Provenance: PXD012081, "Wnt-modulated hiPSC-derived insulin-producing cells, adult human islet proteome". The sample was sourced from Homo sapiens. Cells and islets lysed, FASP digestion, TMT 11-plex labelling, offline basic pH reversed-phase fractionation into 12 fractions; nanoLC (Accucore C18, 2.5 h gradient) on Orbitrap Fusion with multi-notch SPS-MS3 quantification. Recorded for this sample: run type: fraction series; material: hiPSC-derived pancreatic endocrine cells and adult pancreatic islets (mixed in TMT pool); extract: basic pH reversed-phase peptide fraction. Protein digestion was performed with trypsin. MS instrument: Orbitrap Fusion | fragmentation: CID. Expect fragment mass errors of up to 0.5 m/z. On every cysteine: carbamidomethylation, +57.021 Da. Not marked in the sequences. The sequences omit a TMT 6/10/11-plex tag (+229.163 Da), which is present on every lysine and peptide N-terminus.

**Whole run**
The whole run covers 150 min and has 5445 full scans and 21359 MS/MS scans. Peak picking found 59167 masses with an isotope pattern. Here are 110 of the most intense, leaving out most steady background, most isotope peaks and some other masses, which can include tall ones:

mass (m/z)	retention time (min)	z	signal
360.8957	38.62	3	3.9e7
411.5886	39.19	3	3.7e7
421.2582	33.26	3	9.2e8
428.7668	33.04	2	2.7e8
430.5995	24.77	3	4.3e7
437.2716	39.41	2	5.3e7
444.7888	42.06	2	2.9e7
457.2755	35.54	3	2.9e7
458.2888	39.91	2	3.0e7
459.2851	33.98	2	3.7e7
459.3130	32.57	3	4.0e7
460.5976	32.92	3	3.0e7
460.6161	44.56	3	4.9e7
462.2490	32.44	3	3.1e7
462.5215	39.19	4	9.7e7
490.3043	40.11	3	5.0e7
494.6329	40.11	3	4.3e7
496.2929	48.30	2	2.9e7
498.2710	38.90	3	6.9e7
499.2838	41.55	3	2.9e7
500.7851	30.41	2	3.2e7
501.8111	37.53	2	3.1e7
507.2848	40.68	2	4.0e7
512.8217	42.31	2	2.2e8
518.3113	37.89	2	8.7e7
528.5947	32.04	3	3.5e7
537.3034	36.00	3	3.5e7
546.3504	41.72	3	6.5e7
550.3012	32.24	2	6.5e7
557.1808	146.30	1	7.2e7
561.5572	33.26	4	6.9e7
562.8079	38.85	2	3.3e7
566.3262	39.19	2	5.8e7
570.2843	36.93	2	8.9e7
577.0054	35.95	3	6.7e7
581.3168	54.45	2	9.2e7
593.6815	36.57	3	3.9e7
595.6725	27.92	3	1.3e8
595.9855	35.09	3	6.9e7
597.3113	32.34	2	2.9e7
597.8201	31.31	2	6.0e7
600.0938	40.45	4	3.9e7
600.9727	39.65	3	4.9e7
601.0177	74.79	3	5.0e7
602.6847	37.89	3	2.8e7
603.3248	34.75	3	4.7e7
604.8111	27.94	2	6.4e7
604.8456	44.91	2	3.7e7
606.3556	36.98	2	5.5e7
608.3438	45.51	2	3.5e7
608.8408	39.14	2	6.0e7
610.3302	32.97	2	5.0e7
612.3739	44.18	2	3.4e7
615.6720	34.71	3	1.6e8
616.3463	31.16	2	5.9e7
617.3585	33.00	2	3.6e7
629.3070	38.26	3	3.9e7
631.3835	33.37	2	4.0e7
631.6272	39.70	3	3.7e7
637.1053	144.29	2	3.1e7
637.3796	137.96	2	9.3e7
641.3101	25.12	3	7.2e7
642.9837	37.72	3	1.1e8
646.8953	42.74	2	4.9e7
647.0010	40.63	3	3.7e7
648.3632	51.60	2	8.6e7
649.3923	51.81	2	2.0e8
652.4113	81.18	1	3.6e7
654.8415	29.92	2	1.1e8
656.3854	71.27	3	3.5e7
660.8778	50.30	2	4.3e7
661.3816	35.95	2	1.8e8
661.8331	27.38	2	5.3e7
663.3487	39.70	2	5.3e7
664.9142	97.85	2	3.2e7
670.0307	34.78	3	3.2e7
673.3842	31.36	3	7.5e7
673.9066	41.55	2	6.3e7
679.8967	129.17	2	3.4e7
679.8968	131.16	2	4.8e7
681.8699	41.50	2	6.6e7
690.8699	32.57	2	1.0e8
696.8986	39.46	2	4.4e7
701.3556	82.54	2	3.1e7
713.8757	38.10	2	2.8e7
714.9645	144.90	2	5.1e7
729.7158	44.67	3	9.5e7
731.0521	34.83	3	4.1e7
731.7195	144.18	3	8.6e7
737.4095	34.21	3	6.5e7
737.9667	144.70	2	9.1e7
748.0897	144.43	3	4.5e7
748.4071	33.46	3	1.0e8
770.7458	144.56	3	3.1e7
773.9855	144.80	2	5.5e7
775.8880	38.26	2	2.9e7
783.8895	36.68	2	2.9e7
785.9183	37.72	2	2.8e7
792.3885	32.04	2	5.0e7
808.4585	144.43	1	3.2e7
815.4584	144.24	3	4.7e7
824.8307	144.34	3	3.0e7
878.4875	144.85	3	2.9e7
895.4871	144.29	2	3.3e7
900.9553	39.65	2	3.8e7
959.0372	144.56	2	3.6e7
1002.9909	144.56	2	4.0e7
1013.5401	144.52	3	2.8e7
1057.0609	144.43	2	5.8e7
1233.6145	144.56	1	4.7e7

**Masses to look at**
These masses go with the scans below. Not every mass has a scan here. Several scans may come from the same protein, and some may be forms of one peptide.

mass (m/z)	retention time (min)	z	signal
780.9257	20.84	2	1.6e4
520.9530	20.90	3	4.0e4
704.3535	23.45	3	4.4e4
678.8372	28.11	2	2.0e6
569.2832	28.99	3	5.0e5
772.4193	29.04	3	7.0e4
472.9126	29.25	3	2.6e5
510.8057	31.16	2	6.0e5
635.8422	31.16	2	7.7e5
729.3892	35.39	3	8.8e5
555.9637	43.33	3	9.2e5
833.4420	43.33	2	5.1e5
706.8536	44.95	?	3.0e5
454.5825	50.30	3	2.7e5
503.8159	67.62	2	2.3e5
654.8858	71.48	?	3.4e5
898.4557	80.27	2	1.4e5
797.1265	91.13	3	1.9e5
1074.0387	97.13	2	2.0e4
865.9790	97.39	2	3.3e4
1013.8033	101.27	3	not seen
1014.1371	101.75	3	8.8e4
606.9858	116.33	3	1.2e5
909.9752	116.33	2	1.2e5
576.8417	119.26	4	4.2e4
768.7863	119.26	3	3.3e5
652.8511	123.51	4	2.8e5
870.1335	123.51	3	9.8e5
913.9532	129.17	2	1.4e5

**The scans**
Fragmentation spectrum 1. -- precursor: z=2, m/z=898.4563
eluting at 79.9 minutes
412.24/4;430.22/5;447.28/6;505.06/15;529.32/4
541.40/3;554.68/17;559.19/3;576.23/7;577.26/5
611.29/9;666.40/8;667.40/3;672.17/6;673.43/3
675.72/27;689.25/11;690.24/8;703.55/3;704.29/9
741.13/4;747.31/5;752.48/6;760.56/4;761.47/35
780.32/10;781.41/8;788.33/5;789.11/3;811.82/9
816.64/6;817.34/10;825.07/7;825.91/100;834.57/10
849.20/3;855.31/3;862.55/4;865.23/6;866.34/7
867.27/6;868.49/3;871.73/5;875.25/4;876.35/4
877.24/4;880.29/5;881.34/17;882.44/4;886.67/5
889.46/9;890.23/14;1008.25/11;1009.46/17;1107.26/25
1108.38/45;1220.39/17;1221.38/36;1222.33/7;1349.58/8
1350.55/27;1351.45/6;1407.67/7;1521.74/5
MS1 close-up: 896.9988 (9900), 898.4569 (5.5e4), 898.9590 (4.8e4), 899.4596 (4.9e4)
Interpreted peaks: none
Leading candidate: unidentified

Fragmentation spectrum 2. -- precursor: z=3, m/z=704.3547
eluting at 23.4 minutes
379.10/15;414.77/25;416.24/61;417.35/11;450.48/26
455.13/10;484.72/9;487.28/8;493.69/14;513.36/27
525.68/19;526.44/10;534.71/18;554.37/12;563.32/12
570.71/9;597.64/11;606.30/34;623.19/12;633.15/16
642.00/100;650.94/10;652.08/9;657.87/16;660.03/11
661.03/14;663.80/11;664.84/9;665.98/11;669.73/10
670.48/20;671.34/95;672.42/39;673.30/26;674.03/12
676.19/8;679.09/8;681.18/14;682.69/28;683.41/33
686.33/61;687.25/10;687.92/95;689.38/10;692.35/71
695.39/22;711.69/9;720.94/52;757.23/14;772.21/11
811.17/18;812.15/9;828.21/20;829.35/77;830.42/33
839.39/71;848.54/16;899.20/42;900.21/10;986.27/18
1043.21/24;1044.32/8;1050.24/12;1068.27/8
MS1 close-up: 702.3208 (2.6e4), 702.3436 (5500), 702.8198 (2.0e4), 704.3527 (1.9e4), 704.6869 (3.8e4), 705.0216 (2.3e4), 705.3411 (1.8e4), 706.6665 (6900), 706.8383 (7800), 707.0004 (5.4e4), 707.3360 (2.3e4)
Interpreted peaks:
416.24: y4
487.28: y5
671.34: y7
772.21: y8
829.35: y9
1068.27: y12
534.71: y12²⁺
563.32: y13²⁺
757.23: b9
828.21: b10
899.20: b11
986.27: b12
493.69: b12²⁺
1043.21: b13
570.71: b14²⁺
606.30: b15²⁺
670.48: b17²⁺
720.94: b18²⁺
848.54: b21²⁺
839.39: b21-H2O²⁺
642.00: y15²⁺ or b16²⁺
417.35: y4+i
672.42: y7+i
830.42: y9+i
1044.32: b13+i
Leading candidate: GGGAGGGGGAASGPAAGTPSAPGSR
Chance of being right: 90%
Close rivals: none in contention

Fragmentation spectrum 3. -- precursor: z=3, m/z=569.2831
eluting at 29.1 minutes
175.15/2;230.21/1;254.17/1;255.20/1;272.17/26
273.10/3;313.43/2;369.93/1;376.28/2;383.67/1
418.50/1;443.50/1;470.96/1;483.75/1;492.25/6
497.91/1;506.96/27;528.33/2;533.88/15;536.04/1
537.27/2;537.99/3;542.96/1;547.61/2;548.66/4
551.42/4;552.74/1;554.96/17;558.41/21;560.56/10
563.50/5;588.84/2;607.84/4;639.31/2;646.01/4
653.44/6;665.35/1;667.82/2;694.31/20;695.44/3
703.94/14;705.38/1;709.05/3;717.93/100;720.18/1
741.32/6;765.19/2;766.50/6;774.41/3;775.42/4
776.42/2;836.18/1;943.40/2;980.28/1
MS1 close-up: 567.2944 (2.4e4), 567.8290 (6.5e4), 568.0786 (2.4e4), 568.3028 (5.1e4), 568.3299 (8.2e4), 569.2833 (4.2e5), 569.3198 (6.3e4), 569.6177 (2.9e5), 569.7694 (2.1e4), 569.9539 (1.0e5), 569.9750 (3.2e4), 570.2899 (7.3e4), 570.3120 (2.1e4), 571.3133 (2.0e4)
Interpreted peaks:
272.17: y2
506.96: y9²⁺
607.84: y11²⁺
492.25: b2
694.31: b4
765.19: b5
653.44: b10²⁺
717.93: b11²⁺
709.05: b11-H2O²⁺
551.42: a3
563.50: prec-H2O³⁺
695.44: b4+i
Leading candidate: FDSDAASPREEPR
Chance of being right: 99%
Close rivals: none in contention

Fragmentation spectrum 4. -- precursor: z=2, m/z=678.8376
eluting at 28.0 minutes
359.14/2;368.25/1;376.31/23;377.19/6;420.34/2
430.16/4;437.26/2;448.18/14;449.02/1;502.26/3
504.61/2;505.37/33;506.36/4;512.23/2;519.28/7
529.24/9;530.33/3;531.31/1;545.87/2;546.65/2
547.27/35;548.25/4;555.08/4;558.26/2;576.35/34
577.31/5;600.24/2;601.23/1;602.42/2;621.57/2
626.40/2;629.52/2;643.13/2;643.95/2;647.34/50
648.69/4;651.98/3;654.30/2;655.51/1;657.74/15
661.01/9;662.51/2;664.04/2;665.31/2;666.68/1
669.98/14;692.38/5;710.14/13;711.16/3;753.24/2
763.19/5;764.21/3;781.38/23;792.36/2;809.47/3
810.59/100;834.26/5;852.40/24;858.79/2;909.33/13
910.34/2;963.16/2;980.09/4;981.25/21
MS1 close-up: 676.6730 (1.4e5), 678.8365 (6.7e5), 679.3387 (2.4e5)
Interpreted peaks: none
Leading candidate: unknown

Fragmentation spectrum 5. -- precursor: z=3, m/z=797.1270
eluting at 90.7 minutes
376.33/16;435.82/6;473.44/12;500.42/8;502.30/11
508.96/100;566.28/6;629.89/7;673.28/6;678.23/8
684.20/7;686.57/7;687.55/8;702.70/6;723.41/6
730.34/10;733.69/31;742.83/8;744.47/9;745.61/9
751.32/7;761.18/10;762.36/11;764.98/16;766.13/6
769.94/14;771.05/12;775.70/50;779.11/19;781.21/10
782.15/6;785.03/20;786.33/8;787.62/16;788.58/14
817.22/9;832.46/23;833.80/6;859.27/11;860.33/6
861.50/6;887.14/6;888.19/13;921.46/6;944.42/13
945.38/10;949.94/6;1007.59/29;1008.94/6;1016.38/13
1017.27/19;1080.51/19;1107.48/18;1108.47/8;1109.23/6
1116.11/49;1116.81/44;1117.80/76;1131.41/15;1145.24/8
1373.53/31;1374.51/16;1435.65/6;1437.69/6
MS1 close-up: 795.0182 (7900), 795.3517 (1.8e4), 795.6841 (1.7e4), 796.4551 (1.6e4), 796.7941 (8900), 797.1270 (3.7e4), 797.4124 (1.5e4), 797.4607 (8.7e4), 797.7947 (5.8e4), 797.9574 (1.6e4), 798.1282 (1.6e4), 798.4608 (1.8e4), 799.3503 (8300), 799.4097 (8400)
Interpreted peaks:
376.33: y1
733.69: y2
832.46: y3
473.44: y4²⁺
1016.38: y5
1131.41: y6
566.28: y6²⁺
751.32: y9²⁺
859.27: y12²⁺
944.42: y15²⁺
1008.94: y17²⁺
502.30: b4
673.28: b7
730.34: b8
817.22: b9
888.19: b10
1017.27: b11
1145.24: b12
1373.53: b14
687.55: b14²⁺
779.11: b16²⁺
1007.59: b18²⁺
678.23: b14-H2O²⁺
508.96: b11²⁺ or y5²⁺
1374.51: b14+i
Leading candidate: GSGAGGGGSAEQLDALVKK
Chance of being right: 99%
Close rivals: none in contention

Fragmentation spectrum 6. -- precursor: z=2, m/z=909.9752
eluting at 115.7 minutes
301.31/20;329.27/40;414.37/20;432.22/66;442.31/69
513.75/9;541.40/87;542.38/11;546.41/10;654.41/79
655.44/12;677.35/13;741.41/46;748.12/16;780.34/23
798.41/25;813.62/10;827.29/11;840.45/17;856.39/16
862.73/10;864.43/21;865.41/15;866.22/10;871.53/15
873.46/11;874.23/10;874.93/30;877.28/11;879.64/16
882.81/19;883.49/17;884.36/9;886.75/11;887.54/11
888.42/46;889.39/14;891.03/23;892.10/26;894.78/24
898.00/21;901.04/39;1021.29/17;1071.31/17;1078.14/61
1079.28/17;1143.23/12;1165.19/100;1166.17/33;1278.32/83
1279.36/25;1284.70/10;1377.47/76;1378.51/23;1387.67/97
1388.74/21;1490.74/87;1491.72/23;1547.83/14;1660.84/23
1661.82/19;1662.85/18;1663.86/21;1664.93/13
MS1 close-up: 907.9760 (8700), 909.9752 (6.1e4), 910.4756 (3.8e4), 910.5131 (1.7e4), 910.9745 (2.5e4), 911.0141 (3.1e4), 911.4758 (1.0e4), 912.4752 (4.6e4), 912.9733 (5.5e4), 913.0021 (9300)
Interpreted peaks:
432.22: y3
748.12: y6
1021.29: y8
1078.14: y9
1165.19: y10
1278.32: y11
1377.47: y12
1490.74: y13
329.27: b1
442.31: b2
541.40: b3
654.41: b4
741.41: b5
798.41: b6
1387.67: b11
1547.83: b12
780.34: b6-H2O
301.31: a1
414.37: a2
901.04: prec-H2O²⁺
542.38: b3+i
655.44: b4+i
1079.28: y9+i
1166.17: y10+i
1279.36: y11+i
1378.51: y12+i
1388.74: b11+i
1491.72: y13+i
Leading candidate: VIVLSGLCSNDCPR
Chance of being right: 99%
Close rivals: none in contention

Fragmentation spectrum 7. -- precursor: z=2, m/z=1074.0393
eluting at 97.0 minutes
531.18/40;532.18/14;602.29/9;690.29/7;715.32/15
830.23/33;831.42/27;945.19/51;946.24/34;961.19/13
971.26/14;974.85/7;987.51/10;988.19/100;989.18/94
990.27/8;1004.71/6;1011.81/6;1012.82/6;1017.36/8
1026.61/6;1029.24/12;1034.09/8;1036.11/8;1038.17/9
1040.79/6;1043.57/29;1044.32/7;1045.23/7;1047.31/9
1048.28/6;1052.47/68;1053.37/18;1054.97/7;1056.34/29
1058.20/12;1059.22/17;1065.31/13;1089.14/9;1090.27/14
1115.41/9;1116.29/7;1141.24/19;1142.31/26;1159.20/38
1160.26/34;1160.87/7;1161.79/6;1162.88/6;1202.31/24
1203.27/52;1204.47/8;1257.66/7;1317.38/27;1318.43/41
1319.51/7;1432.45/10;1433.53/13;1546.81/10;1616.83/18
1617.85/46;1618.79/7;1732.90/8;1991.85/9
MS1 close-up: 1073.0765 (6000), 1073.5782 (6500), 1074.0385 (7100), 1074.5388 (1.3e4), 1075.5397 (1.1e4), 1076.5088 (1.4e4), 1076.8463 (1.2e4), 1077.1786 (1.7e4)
Interpreted peaks:
988.19: y10
1089.14: y11
1202.31: y12
1317.38: y13
1432.45: y14
1616.83: y16
531.18: b3
602.29: b4
715.32: b5
830.23: b6
945.19: b7
1058.20: b8
1159.20: b9
971.26: y10-NH3
1141.24: b9-H2O
532.18: b3+i
946.24: b7+i
1160.26: b9+i
Leading candidate: SVDALDDLTPPSTAESGSR
Chance of being right: 90%
Close rivals: none in contention

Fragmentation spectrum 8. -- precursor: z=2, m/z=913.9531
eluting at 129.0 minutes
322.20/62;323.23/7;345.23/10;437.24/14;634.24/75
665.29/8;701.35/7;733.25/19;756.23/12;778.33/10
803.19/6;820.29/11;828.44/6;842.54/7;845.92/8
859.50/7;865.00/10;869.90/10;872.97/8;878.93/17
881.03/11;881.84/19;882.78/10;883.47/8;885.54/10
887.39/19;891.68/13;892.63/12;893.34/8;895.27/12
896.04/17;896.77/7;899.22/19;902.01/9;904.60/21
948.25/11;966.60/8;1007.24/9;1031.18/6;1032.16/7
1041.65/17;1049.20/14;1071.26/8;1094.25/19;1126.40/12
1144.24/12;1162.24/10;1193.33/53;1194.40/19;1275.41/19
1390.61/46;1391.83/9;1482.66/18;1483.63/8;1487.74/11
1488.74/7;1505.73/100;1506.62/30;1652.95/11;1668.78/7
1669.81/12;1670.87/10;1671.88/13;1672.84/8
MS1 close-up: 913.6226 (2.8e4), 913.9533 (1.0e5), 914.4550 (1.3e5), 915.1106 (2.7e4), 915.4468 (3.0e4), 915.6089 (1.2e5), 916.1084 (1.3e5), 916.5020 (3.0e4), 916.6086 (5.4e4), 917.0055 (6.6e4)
Interpreted peaks:
322.20: y2
437.24: y3
665.29: y5
778.33: y6
1007.24: y8
1094.25: y9
1193.33: y10
1482.66: y13
345.23: b1
634.24: b4
733.25: b5
820.29: b6
948.25: b7
1049.20: b8
1275.41: b10
1390.61: b11
1505.73: b12
1652.95: b13
1031.18: b8-H2O
1487.74: b12-H2O
1194.40: y10+i
1483.63: y13+i
1506.62: b12+i
Leading candidate: DSSDVSQTLLDDFR
Chance of being right: 99%
Close rivals: none in contention

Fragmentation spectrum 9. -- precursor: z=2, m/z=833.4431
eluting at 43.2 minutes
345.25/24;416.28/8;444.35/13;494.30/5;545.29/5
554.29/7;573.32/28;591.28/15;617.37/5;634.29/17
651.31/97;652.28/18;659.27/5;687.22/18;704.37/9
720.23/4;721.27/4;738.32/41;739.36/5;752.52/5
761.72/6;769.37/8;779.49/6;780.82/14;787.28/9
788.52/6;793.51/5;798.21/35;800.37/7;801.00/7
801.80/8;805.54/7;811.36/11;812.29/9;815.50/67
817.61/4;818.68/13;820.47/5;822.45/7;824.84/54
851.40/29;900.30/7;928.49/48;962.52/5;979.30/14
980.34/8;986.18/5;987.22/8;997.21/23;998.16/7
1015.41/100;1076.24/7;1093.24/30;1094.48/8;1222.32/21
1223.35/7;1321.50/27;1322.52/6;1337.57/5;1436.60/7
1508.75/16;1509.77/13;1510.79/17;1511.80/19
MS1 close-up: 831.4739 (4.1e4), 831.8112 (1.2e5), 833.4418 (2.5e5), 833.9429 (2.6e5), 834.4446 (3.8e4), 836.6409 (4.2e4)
Interpreted peaks:
554.29: y5
651.31: y6
738.32: y7
851.40: y8
979.30: y9
1093.24: y10
1222.32: y11
1321.50: y12
345.25: b1
444.35: b2
573.32: b3
687.22: b4
815.50: b5
928.49: b6
1015.41: b7
1337.57: b10
634.29: y6-NH3
720.23: y7-H2O
721.27: y7-NH3
962.52: y9-NH3
798.21: b5-NH3
416.28: a2
545.29: a3
659.27: a4
787.28: a5
824.84: prec-H2O²⁺
652.28: y6+i
739.36: y7+i
980.34: y9+i
1223.35: y11+i
1322.52: y12+i
Leading candidate: DVENQLSPPQGPR
Chance of being right: 99%
Close rivals: none in contention

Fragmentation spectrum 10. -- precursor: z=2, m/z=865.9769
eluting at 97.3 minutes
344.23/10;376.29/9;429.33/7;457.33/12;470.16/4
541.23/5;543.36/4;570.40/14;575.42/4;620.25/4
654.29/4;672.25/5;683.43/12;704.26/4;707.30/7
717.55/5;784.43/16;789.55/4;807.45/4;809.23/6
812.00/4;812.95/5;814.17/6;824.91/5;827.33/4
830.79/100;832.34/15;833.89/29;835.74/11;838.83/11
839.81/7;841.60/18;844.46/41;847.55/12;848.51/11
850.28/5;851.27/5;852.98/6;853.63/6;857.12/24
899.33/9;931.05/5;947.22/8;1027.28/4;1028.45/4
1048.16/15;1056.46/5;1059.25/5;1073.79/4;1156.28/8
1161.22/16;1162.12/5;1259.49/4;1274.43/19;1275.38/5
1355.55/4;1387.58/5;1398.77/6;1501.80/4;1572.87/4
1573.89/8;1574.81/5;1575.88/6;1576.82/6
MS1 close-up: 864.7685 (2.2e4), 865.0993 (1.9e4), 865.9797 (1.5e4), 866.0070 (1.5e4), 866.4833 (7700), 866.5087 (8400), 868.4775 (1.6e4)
Interpreted peaks:
832.34: y7
947.22: y8
1048.16: y9
1161.22: y10
1274.43: y11
1387.58: y12
344.23: b1
457.33: b2
570.40: b3
683.43: b4
784.43: b5
899.33: b6
1398.77: b10
814.17: y7-H2O
429.33: a2
857.12: prec-H2O²⁺
1162.12: y10+i
1275.38: y11+i
Leading candidate: NILLTN(+0.98)EQLESAR
Chance of being right: 95%
Close rivals: NILLTNEQ(+0.98)LESAR - 5%

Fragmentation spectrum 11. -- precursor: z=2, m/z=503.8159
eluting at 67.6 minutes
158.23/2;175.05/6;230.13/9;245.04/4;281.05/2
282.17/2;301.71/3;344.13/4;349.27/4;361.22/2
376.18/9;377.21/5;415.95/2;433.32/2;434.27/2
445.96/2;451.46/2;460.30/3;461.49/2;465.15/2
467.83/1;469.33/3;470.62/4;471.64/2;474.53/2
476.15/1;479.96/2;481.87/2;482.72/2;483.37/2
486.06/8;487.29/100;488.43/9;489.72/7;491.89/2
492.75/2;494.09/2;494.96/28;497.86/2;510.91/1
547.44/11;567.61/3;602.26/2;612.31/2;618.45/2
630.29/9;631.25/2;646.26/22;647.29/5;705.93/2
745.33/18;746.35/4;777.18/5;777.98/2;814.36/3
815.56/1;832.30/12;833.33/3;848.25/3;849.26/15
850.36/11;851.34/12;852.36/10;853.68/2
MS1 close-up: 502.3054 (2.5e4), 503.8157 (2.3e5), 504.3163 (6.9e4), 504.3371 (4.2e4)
Interpreted peaks:
175.05: y1
460.30: y4
630.29: y6
547.44: b3
646.26: b4
745.33: b5
832.30: b6
245.04: y2-NH3
344.13: y3-NH3
814.36: b6-H2O
349.27: a1
494.96: prec-H2O²⁺
631.25: y6+i
647.29: b4+i
746.35: b5+i
815.56: b6-H2O+i
833.33: b6+i
Leading candidate: FGLVVSR
Chance of being right: 99%
Close rivals: none in contention

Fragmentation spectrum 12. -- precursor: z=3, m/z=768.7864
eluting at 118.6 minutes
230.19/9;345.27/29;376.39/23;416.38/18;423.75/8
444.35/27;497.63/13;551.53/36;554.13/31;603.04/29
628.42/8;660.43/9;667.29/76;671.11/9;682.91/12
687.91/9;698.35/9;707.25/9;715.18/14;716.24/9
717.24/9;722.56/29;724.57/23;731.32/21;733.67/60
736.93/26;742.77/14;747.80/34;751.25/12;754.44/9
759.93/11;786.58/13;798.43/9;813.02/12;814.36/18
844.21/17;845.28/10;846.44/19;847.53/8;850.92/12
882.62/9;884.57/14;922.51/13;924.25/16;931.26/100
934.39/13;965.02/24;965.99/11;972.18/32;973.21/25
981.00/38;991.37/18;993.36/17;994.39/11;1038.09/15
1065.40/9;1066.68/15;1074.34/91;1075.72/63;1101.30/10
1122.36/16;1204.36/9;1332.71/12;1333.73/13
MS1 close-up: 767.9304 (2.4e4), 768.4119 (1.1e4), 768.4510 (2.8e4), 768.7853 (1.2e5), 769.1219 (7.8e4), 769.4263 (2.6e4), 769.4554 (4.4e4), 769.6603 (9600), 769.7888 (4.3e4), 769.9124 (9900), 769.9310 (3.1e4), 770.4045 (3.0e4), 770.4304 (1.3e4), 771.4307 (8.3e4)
Interpreted peaks:
376.39: y1
733.67: y2
497.63: y4²⁺
554.13: y5²⁺
667.29: y7²⁺
731.32: y8²⁺
882.62: y11²⁺
931.26: y12²⁺
981.00: y13²⁺
345.27: b1
444.35: b2
628.42: b4
965.02: b13²⁺
416.38: a2
786.58: b12²⁺ or y9-H2O²⁺
Leading candidate: DVPSSEQPELFLKK
Chance of being right: 99%
Close rivals: none in contention

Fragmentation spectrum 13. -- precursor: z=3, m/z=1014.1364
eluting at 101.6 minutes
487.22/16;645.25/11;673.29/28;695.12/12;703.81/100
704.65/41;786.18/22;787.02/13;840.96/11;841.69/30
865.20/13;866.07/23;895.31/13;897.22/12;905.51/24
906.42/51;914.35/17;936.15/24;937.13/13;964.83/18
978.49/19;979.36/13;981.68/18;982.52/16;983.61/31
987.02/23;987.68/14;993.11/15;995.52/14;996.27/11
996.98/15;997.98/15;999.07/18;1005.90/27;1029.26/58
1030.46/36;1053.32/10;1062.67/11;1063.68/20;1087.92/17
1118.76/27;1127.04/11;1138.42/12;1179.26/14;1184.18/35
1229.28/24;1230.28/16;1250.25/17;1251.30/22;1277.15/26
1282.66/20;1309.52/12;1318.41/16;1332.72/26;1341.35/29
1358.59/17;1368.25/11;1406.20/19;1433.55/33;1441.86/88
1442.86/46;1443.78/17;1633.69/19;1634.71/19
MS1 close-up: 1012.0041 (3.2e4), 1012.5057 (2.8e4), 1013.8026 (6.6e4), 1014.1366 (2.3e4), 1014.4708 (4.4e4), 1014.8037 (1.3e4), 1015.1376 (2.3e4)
Interpreted peaks:
865.20: y7
936.15: y8
1179.26: y11
1250.25: y12
703.81: y13²⁺
841.69: y15²⁺
1005.90: y18²⁺
1063.68: y19²⁺
1184.18: y21²⁺
1277.15: y22²⁺
487.22: b2
673.29: b3
786.18: b4
914.35: b5
1029.26: b6
1229.28: b8
895.31: b12²⁺
1087.92: b17²⁺
1138.42: b18²⁺
1282.66: b20²⁺
1318.41: b21²⁺
1433.55: b23²⁺
645.25: a3
1341.35: b9-NH3 or y23²⁺
1358.59: b9 or b22-H2O²⁺
787.02: b4+i
937.13: y8+i
1230.28: b8+i
Leading candidate: EQWIQDAEECDRAGSVATCQAVMR picked at isotope +1
Chance of being right: 99%
Close rivals: none in contention

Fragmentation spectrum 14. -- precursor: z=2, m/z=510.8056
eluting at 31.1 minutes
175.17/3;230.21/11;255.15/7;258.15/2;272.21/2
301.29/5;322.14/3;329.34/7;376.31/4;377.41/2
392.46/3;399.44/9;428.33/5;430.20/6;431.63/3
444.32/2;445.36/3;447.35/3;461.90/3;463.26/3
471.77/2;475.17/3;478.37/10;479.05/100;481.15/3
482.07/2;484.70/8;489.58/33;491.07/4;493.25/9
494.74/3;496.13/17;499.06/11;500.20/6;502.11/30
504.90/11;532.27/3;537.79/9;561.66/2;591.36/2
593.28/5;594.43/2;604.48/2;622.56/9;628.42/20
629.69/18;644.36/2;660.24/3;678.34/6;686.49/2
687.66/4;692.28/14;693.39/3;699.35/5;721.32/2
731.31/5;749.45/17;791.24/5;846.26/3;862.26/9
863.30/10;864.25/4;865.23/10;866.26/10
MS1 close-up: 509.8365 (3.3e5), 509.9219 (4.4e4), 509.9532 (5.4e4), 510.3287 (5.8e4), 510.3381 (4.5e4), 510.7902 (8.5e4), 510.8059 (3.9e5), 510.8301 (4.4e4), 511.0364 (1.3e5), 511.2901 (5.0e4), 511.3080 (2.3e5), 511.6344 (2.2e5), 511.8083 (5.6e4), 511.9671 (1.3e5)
Interpreted peaks:
175.17: y1
272.21: y2
430.20: y4
593.28: y5
692.28: y6
329.34: b1
428.33: b2
591.36: b3
678.34: b4
749.45: b5
255.15: y2-NH3
301.29: a1
502.11: prec-H2O²⁺
594.43: y5+i
693.39: y6+i
Leading candidate: VVYSAPR
Chance of being right: 99%
Close rivals: none in contention

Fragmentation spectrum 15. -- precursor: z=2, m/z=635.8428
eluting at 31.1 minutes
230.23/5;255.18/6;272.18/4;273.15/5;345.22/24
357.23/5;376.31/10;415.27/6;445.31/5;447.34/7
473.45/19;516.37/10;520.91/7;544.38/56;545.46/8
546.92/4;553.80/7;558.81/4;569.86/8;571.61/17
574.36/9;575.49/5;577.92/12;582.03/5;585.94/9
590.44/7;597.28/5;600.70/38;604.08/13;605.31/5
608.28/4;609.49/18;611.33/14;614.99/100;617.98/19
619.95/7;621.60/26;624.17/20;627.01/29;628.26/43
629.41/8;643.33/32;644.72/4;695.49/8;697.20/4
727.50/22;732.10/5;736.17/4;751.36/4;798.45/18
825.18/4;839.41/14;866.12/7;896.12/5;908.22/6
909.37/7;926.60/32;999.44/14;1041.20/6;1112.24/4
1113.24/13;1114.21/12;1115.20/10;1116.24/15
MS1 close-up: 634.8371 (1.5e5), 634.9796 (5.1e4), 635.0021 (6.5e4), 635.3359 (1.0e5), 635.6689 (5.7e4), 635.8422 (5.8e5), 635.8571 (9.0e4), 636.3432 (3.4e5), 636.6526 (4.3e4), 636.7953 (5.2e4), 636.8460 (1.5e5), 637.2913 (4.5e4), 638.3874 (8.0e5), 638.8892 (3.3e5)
Interpreted peaks:
272.18: y2
628.26: y5
727.50: y6
798.45: y7
926.60: y8
345.22: b1
473.45: b2
544.38: b3
643.33: b4
839.41: b6
999.44: b7
255.18: y2-NH3
415.27: y3-NH3
611.33: y5-NH3
445.31: a2
516.37: a3
627.01: prec-H2O²⁺
545.46: b3+i
629.41: y5+i
Leading candidate: DQAVPVCPR
Chance of being right: 99%
Close rivals: none in contention

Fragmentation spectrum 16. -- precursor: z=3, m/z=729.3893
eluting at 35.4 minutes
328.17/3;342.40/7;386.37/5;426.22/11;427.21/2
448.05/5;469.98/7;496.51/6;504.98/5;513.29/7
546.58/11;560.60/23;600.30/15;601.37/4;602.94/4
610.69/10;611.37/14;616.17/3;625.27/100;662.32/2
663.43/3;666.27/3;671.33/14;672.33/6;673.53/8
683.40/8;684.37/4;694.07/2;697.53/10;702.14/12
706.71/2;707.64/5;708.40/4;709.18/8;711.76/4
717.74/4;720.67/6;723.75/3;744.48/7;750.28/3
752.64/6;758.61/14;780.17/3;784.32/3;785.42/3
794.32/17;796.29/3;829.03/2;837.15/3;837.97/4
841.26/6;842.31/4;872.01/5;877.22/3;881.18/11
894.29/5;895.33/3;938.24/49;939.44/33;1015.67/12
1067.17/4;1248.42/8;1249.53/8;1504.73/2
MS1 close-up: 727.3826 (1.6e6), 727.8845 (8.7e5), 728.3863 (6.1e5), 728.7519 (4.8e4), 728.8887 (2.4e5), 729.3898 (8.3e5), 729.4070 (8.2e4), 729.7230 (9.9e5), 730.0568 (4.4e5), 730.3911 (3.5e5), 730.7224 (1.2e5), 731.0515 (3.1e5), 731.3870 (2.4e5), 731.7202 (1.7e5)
Interpreted peaks:
426.22: y4
513.29: y5
600.30: y6
671.33: y7
784.32: y8
469.98: y10²⁺
386.37: b1
683.40: b4
560.60: b9²⁺
625.27: b10²⁺
673.53: b11²⁺
702.14: b12²⁺
758.61: b13²⁺
794.32: b14²⁺
881.18: b16²⁺
872.01: b16-H2O²⁺
427.21: y4+i
601.37: y6+i
672.33: y7+i
684.37: b4+i
Leading candidate: RPAEPGGPQEPGLASSPPGR
Chance of being right: 99%
Close rivals: none in contention

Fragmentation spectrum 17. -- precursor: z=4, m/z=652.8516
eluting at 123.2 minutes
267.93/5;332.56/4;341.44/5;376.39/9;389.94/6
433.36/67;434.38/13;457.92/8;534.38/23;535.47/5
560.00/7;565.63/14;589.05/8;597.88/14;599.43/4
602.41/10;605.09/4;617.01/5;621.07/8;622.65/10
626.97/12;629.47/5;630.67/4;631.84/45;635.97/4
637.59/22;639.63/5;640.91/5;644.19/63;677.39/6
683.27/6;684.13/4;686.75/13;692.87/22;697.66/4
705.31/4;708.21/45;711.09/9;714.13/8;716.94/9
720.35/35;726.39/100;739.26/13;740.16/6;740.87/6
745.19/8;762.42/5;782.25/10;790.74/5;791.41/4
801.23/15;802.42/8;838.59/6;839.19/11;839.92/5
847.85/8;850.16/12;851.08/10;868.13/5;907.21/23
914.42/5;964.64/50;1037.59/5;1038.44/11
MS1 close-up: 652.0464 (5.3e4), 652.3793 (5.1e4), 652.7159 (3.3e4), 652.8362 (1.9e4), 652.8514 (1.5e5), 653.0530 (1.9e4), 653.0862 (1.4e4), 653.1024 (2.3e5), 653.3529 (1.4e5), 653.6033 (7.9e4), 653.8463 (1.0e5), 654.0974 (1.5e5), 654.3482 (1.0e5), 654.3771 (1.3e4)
Interpreted peaks:
376.39: y1
433.36: y2
534.38: y3
341.44: y4²⁺
847.85: y13²⁺
629.47: b4
914.42: b7
457.92: b7²⁺
708.21: b11²⁺
907.21: b15²⁺
964.64: b16²⁺
1038.44: b17²⁺
839.19: y13-H2O²⁺
565.63: b9²⁺ or y13³⁺
434.38: y2+i
535.47: y3+i
Leading candidate: QATVGDINTERPGMLDFTGK
Chance of being right: 99%
Close rivals: none in contention

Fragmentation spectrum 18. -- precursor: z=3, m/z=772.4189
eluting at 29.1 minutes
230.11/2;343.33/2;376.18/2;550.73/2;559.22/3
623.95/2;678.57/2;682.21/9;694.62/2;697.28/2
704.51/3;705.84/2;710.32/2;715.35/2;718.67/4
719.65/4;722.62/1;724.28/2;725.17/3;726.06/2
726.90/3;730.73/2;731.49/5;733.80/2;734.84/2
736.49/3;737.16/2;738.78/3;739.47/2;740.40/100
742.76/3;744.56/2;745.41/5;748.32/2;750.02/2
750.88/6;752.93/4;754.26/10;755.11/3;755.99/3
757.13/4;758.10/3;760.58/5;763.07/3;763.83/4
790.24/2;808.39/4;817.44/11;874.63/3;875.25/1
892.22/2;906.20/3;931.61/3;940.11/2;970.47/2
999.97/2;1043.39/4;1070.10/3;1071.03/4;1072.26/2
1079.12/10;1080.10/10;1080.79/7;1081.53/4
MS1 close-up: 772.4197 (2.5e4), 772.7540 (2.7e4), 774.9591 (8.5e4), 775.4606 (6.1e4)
Interpreted peaks:
752.93: y8²⁺
817.44: y9²⁺
931.61: y11²⁺
682.21: b4
Leading candidate: SHLDEEEEQQKQK
Chance of being right: 90%
Close rivals: none in contention

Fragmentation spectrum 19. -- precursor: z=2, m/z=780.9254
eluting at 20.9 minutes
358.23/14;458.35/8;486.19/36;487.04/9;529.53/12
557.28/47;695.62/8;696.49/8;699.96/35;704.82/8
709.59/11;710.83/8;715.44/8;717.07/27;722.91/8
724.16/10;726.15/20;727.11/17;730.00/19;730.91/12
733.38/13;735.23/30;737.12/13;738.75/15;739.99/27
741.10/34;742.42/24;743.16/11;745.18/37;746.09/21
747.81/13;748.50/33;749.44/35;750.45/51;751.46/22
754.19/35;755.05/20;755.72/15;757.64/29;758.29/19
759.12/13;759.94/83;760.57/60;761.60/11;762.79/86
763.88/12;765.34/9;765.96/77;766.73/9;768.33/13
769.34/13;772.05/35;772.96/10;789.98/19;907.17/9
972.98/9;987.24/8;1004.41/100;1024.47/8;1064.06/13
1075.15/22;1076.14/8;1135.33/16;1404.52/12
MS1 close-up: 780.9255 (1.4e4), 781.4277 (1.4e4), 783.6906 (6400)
Interpreted peaks:
907.17: y9
1004.41: y10
358.23: b1
486.19: b2
557.28: b3
1135.33: b9
458.35: a2
772.05: prec-H2O²⁺
487.04: b2+i
Leading candidate: QQAPGPQQAPGPR
Chance of being right: 90%
Close rivals: none in contention

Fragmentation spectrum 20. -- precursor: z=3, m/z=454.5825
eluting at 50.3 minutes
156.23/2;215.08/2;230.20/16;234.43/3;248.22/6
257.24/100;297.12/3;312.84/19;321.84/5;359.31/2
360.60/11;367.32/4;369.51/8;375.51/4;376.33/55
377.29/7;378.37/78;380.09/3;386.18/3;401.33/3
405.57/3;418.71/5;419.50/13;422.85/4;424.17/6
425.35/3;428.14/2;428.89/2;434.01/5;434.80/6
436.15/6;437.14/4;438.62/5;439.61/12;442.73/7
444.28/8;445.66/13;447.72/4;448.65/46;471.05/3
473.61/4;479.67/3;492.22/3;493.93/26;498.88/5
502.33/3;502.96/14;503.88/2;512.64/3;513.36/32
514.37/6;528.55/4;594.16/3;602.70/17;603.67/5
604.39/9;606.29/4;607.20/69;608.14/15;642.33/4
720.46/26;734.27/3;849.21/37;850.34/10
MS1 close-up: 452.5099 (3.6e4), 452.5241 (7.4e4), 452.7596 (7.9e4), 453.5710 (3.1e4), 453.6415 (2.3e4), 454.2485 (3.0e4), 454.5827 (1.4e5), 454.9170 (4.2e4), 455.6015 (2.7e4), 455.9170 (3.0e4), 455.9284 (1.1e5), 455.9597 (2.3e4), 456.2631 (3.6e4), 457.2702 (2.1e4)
Interpreted peaks:
376.33: y1
513.36: y2
257.24: y2²⁺
642.33: y3
378.37: y4²⁺
492.22: b2
607.20: b3
720.46: b4
360.60: b4²⁺
849.21: b5
493.93: b6²⁺
448.65: prec-H2O³⁺
377.29: y1+i
514.37: y2+i
608.14: b3+i
850.34: b5+i
Leading candidate: MMDLEHK
Chance of being right: 95%
Close rivals: none in contention

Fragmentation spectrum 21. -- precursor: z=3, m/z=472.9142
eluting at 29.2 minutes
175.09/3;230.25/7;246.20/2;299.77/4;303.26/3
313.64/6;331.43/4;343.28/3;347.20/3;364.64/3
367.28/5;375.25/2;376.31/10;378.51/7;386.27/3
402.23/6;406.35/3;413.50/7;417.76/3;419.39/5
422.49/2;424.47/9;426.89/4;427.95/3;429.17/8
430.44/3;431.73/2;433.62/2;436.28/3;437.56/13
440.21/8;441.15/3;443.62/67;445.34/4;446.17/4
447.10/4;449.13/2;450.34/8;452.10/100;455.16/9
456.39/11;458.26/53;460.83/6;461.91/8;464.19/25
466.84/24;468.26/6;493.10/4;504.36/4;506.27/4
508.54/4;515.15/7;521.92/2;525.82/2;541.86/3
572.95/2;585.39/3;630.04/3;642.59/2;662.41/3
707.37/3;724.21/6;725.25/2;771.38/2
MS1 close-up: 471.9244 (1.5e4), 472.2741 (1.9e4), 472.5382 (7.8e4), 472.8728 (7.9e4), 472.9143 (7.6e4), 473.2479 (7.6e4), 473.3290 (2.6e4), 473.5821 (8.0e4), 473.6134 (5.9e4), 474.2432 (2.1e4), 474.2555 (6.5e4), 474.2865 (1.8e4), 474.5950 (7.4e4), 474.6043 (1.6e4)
Interpreted peaks:
175.09: y1
303.26: y2
402.23: y3
662.41: y5
367.28: b1
452.10: b5²⁺
Leading candidate: HVCEM(+15.99)LVQR
Chance of being right: 98%
Close rivals: none in contention

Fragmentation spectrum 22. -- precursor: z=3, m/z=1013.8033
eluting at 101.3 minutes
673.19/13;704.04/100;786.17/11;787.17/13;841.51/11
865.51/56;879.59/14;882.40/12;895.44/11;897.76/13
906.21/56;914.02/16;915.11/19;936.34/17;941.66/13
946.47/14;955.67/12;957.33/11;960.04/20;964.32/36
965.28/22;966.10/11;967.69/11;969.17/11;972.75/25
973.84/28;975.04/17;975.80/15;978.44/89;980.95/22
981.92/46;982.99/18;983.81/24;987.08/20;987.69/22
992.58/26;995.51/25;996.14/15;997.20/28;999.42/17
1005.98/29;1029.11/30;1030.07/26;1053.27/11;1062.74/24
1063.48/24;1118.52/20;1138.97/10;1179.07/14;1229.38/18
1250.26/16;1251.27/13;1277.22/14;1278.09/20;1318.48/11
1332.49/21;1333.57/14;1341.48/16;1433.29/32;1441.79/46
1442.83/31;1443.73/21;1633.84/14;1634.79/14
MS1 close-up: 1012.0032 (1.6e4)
Interpreted peaks:
865.51: y7
936.34: y8
704.04: y13²⁺
841.51: y15²⁺
906.21: y16²⁺
1005.98: y18²⁺
1063.48: y19²⁺
1277.22: y22²⁺
673.19: b3
1633.84: b11
895.44: b12²⁺
1318.48: b21²⁺
1433.29: b23²⁺
1341.48: y23²⁺ or b9-NH3
1634.79: b11+i
Leading candidate: EQWIQDAEECDRAGSVATCQAVMR
Chance of being right: 99%
Close rivals: none in contention

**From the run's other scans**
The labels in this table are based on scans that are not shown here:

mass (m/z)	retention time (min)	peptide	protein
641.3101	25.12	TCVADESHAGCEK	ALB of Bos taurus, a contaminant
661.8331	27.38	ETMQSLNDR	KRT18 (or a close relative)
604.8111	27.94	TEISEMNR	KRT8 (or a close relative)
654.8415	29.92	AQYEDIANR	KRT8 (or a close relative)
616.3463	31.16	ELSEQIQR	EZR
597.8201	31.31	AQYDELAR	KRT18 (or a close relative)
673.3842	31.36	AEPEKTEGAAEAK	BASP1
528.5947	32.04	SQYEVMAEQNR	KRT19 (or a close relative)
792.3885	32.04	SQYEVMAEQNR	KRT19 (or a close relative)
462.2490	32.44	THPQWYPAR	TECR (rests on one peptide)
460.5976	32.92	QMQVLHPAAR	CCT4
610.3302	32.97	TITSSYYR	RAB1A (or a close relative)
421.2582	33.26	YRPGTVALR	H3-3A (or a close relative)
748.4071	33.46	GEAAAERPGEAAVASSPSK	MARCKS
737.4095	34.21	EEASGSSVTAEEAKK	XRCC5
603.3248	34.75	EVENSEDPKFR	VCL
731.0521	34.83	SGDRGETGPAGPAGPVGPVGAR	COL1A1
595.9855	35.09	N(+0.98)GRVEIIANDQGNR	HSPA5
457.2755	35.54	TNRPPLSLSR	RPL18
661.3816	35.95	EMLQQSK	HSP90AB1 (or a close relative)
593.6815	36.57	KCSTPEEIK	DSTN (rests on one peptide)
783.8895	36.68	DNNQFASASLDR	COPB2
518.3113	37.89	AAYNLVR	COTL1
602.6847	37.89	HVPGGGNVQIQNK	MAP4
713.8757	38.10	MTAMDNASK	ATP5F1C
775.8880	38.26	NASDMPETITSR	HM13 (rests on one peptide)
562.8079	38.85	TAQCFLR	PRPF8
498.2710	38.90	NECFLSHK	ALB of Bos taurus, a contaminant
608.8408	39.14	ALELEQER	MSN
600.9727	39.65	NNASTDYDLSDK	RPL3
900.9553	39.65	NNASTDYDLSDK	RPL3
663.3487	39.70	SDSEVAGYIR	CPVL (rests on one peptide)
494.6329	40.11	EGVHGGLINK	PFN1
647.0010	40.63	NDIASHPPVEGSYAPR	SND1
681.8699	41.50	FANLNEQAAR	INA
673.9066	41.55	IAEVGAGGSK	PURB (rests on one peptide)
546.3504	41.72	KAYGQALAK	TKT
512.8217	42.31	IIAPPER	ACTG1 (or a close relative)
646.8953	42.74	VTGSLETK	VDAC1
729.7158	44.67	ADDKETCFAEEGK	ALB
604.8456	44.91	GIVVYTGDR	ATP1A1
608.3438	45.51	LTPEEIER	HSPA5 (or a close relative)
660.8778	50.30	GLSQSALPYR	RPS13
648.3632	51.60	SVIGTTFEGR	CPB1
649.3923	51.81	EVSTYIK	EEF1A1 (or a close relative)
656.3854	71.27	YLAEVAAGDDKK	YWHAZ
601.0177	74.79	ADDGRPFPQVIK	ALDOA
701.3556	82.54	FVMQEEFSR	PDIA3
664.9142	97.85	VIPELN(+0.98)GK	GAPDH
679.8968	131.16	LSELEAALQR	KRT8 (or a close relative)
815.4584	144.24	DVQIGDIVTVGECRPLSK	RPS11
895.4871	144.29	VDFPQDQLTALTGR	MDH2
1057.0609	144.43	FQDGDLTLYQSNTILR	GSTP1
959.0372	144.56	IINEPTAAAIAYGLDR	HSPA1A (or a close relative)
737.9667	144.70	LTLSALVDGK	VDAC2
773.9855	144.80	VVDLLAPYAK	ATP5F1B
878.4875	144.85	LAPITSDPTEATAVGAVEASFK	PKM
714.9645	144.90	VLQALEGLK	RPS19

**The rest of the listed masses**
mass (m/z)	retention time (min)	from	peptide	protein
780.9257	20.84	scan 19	QQAPGPQQAPGPR	YBX2
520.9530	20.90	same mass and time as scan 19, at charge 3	QQAPGPQQAPGPR	YBX2
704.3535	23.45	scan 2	GGGAGGGGGAASGPAAGTPSAPGSR	YBX2
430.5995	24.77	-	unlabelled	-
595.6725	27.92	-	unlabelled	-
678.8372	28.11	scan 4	unlabelled	-
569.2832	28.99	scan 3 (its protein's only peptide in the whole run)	FDSDAASPREEPR	HLA-B (rests on one peptide)
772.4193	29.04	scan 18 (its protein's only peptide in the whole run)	SHLDEEEEQQKQK	PDCL (rests on one peptide)
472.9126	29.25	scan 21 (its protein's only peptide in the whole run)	HVCEM(+15.99)LVQR	GRB7 (rests on one peptide)
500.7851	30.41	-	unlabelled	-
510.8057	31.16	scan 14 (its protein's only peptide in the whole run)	VVYSAPR	CLDN3 (rests on one peptide)
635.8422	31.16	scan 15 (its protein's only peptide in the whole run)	DQAVPVCPR	MAP7D1 (rests on one peptide)
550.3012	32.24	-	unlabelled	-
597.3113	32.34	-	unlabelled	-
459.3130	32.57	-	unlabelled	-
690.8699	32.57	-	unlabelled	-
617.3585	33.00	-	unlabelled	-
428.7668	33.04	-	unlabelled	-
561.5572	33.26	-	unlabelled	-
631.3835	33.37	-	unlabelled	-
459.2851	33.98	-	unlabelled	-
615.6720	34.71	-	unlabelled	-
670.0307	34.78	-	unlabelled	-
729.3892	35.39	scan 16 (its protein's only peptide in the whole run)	RPAEPGGPQEPGLASSPPGR	ABCA2 (rests on one peptide)
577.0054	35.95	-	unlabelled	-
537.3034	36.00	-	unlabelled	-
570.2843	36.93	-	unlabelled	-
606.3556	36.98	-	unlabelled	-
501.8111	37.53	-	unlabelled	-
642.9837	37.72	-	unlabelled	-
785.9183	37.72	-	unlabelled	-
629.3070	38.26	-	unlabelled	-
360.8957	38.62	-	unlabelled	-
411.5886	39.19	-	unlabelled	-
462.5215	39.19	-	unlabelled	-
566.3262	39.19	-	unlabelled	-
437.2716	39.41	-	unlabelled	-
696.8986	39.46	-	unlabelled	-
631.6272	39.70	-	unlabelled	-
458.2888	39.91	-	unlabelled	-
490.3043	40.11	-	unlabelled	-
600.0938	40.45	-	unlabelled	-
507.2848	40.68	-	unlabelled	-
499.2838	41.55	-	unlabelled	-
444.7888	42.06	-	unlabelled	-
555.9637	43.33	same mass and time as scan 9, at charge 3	DVENQLSPPQGPR	IGDCC3
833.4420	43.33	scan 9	DVENQLSPPQGPR	IGDCC3
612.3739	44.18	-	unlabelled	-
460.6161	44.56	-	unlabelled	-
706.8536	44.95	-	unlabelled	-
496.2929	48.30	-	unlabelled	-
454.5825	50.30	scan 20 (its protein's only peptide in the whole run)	MMDLEHK	CHD7 (rests on one peptide)
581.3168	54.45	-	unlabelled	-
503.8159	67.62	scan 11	FGLVVSR	IGDCC3
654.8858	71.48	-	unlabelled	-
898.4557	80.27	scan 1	unlabelled	-
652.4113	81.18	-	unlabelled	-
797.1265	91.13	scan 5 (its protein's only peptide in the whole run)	GSGAGGGGSAEQLDALVKK	GLRX5 (rests on one peptide)
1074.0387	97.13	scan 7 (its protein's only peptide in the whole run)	SVDALDDLTPPSTAESGSR	LSR (rests on one peptide)
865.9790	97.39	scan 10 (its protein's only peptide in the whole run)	NILLTN(+0.98)EQLESAR (site uncertain)	SFXN1 (rests on one peptide)
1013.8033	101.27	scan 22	EQWIQDAEECDRAGSVATCQAVMR	PRPF6
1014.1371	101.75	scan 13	EQWIQDAEECDRAGSVATCQAVMR picked at isotope +1	PRPF6
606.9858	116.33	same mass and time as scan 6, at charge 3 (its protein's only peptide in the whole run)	VIVLSGLCSNDCPR	ITFG1 (rests on one peptide)
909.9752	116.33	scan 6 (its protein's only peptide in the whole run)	VIVLSGLCSNDCPR	ITFG1 (rests on one peptide)
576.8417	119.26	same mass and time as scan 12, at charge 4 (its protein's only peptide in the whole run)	DVPSSEQPELFLKK	PPP2R5E (rests on one peptide)
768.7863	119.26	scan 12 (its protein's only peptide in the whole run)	DVPSSEQPELFLKK	PPP2R5E (rests on one peptide)
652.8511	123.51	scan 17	QATVGDINTERPGMLDFTGK	DBI (or a close relative)
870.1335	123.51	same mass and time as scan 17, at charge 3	QATVGDINTERPGMLDFTGK	DBI (or a close relative)
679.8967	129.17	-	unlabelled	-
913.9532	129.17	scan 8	DSSDVSQTLLDDFR	WDFY3
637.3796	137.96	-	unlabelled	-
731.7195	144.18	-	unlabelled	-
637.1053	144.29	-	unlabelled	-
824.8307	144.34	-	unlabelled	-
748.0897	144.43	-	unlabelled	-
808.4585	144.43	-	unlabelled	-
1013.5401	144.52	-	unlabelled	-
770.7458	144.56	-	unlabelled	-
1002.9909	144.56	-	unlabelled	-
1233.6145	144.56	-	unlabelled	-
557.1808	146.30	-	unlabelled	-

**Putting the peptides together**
- Scans 2 and 19: 2 peptides of Y-box-binding protein 2 (YBX2, Q9Y2T7). These scans cover residues 40-64 and 330-342 of its 364 residues.
- Scans 9 and 11: 2 peptides of Immunoglobulin superfamily DCC subclass member 3 (IGDCC3, Q8IVU1). These scans cover residues 123-129 and 672-684 of its 814 residues.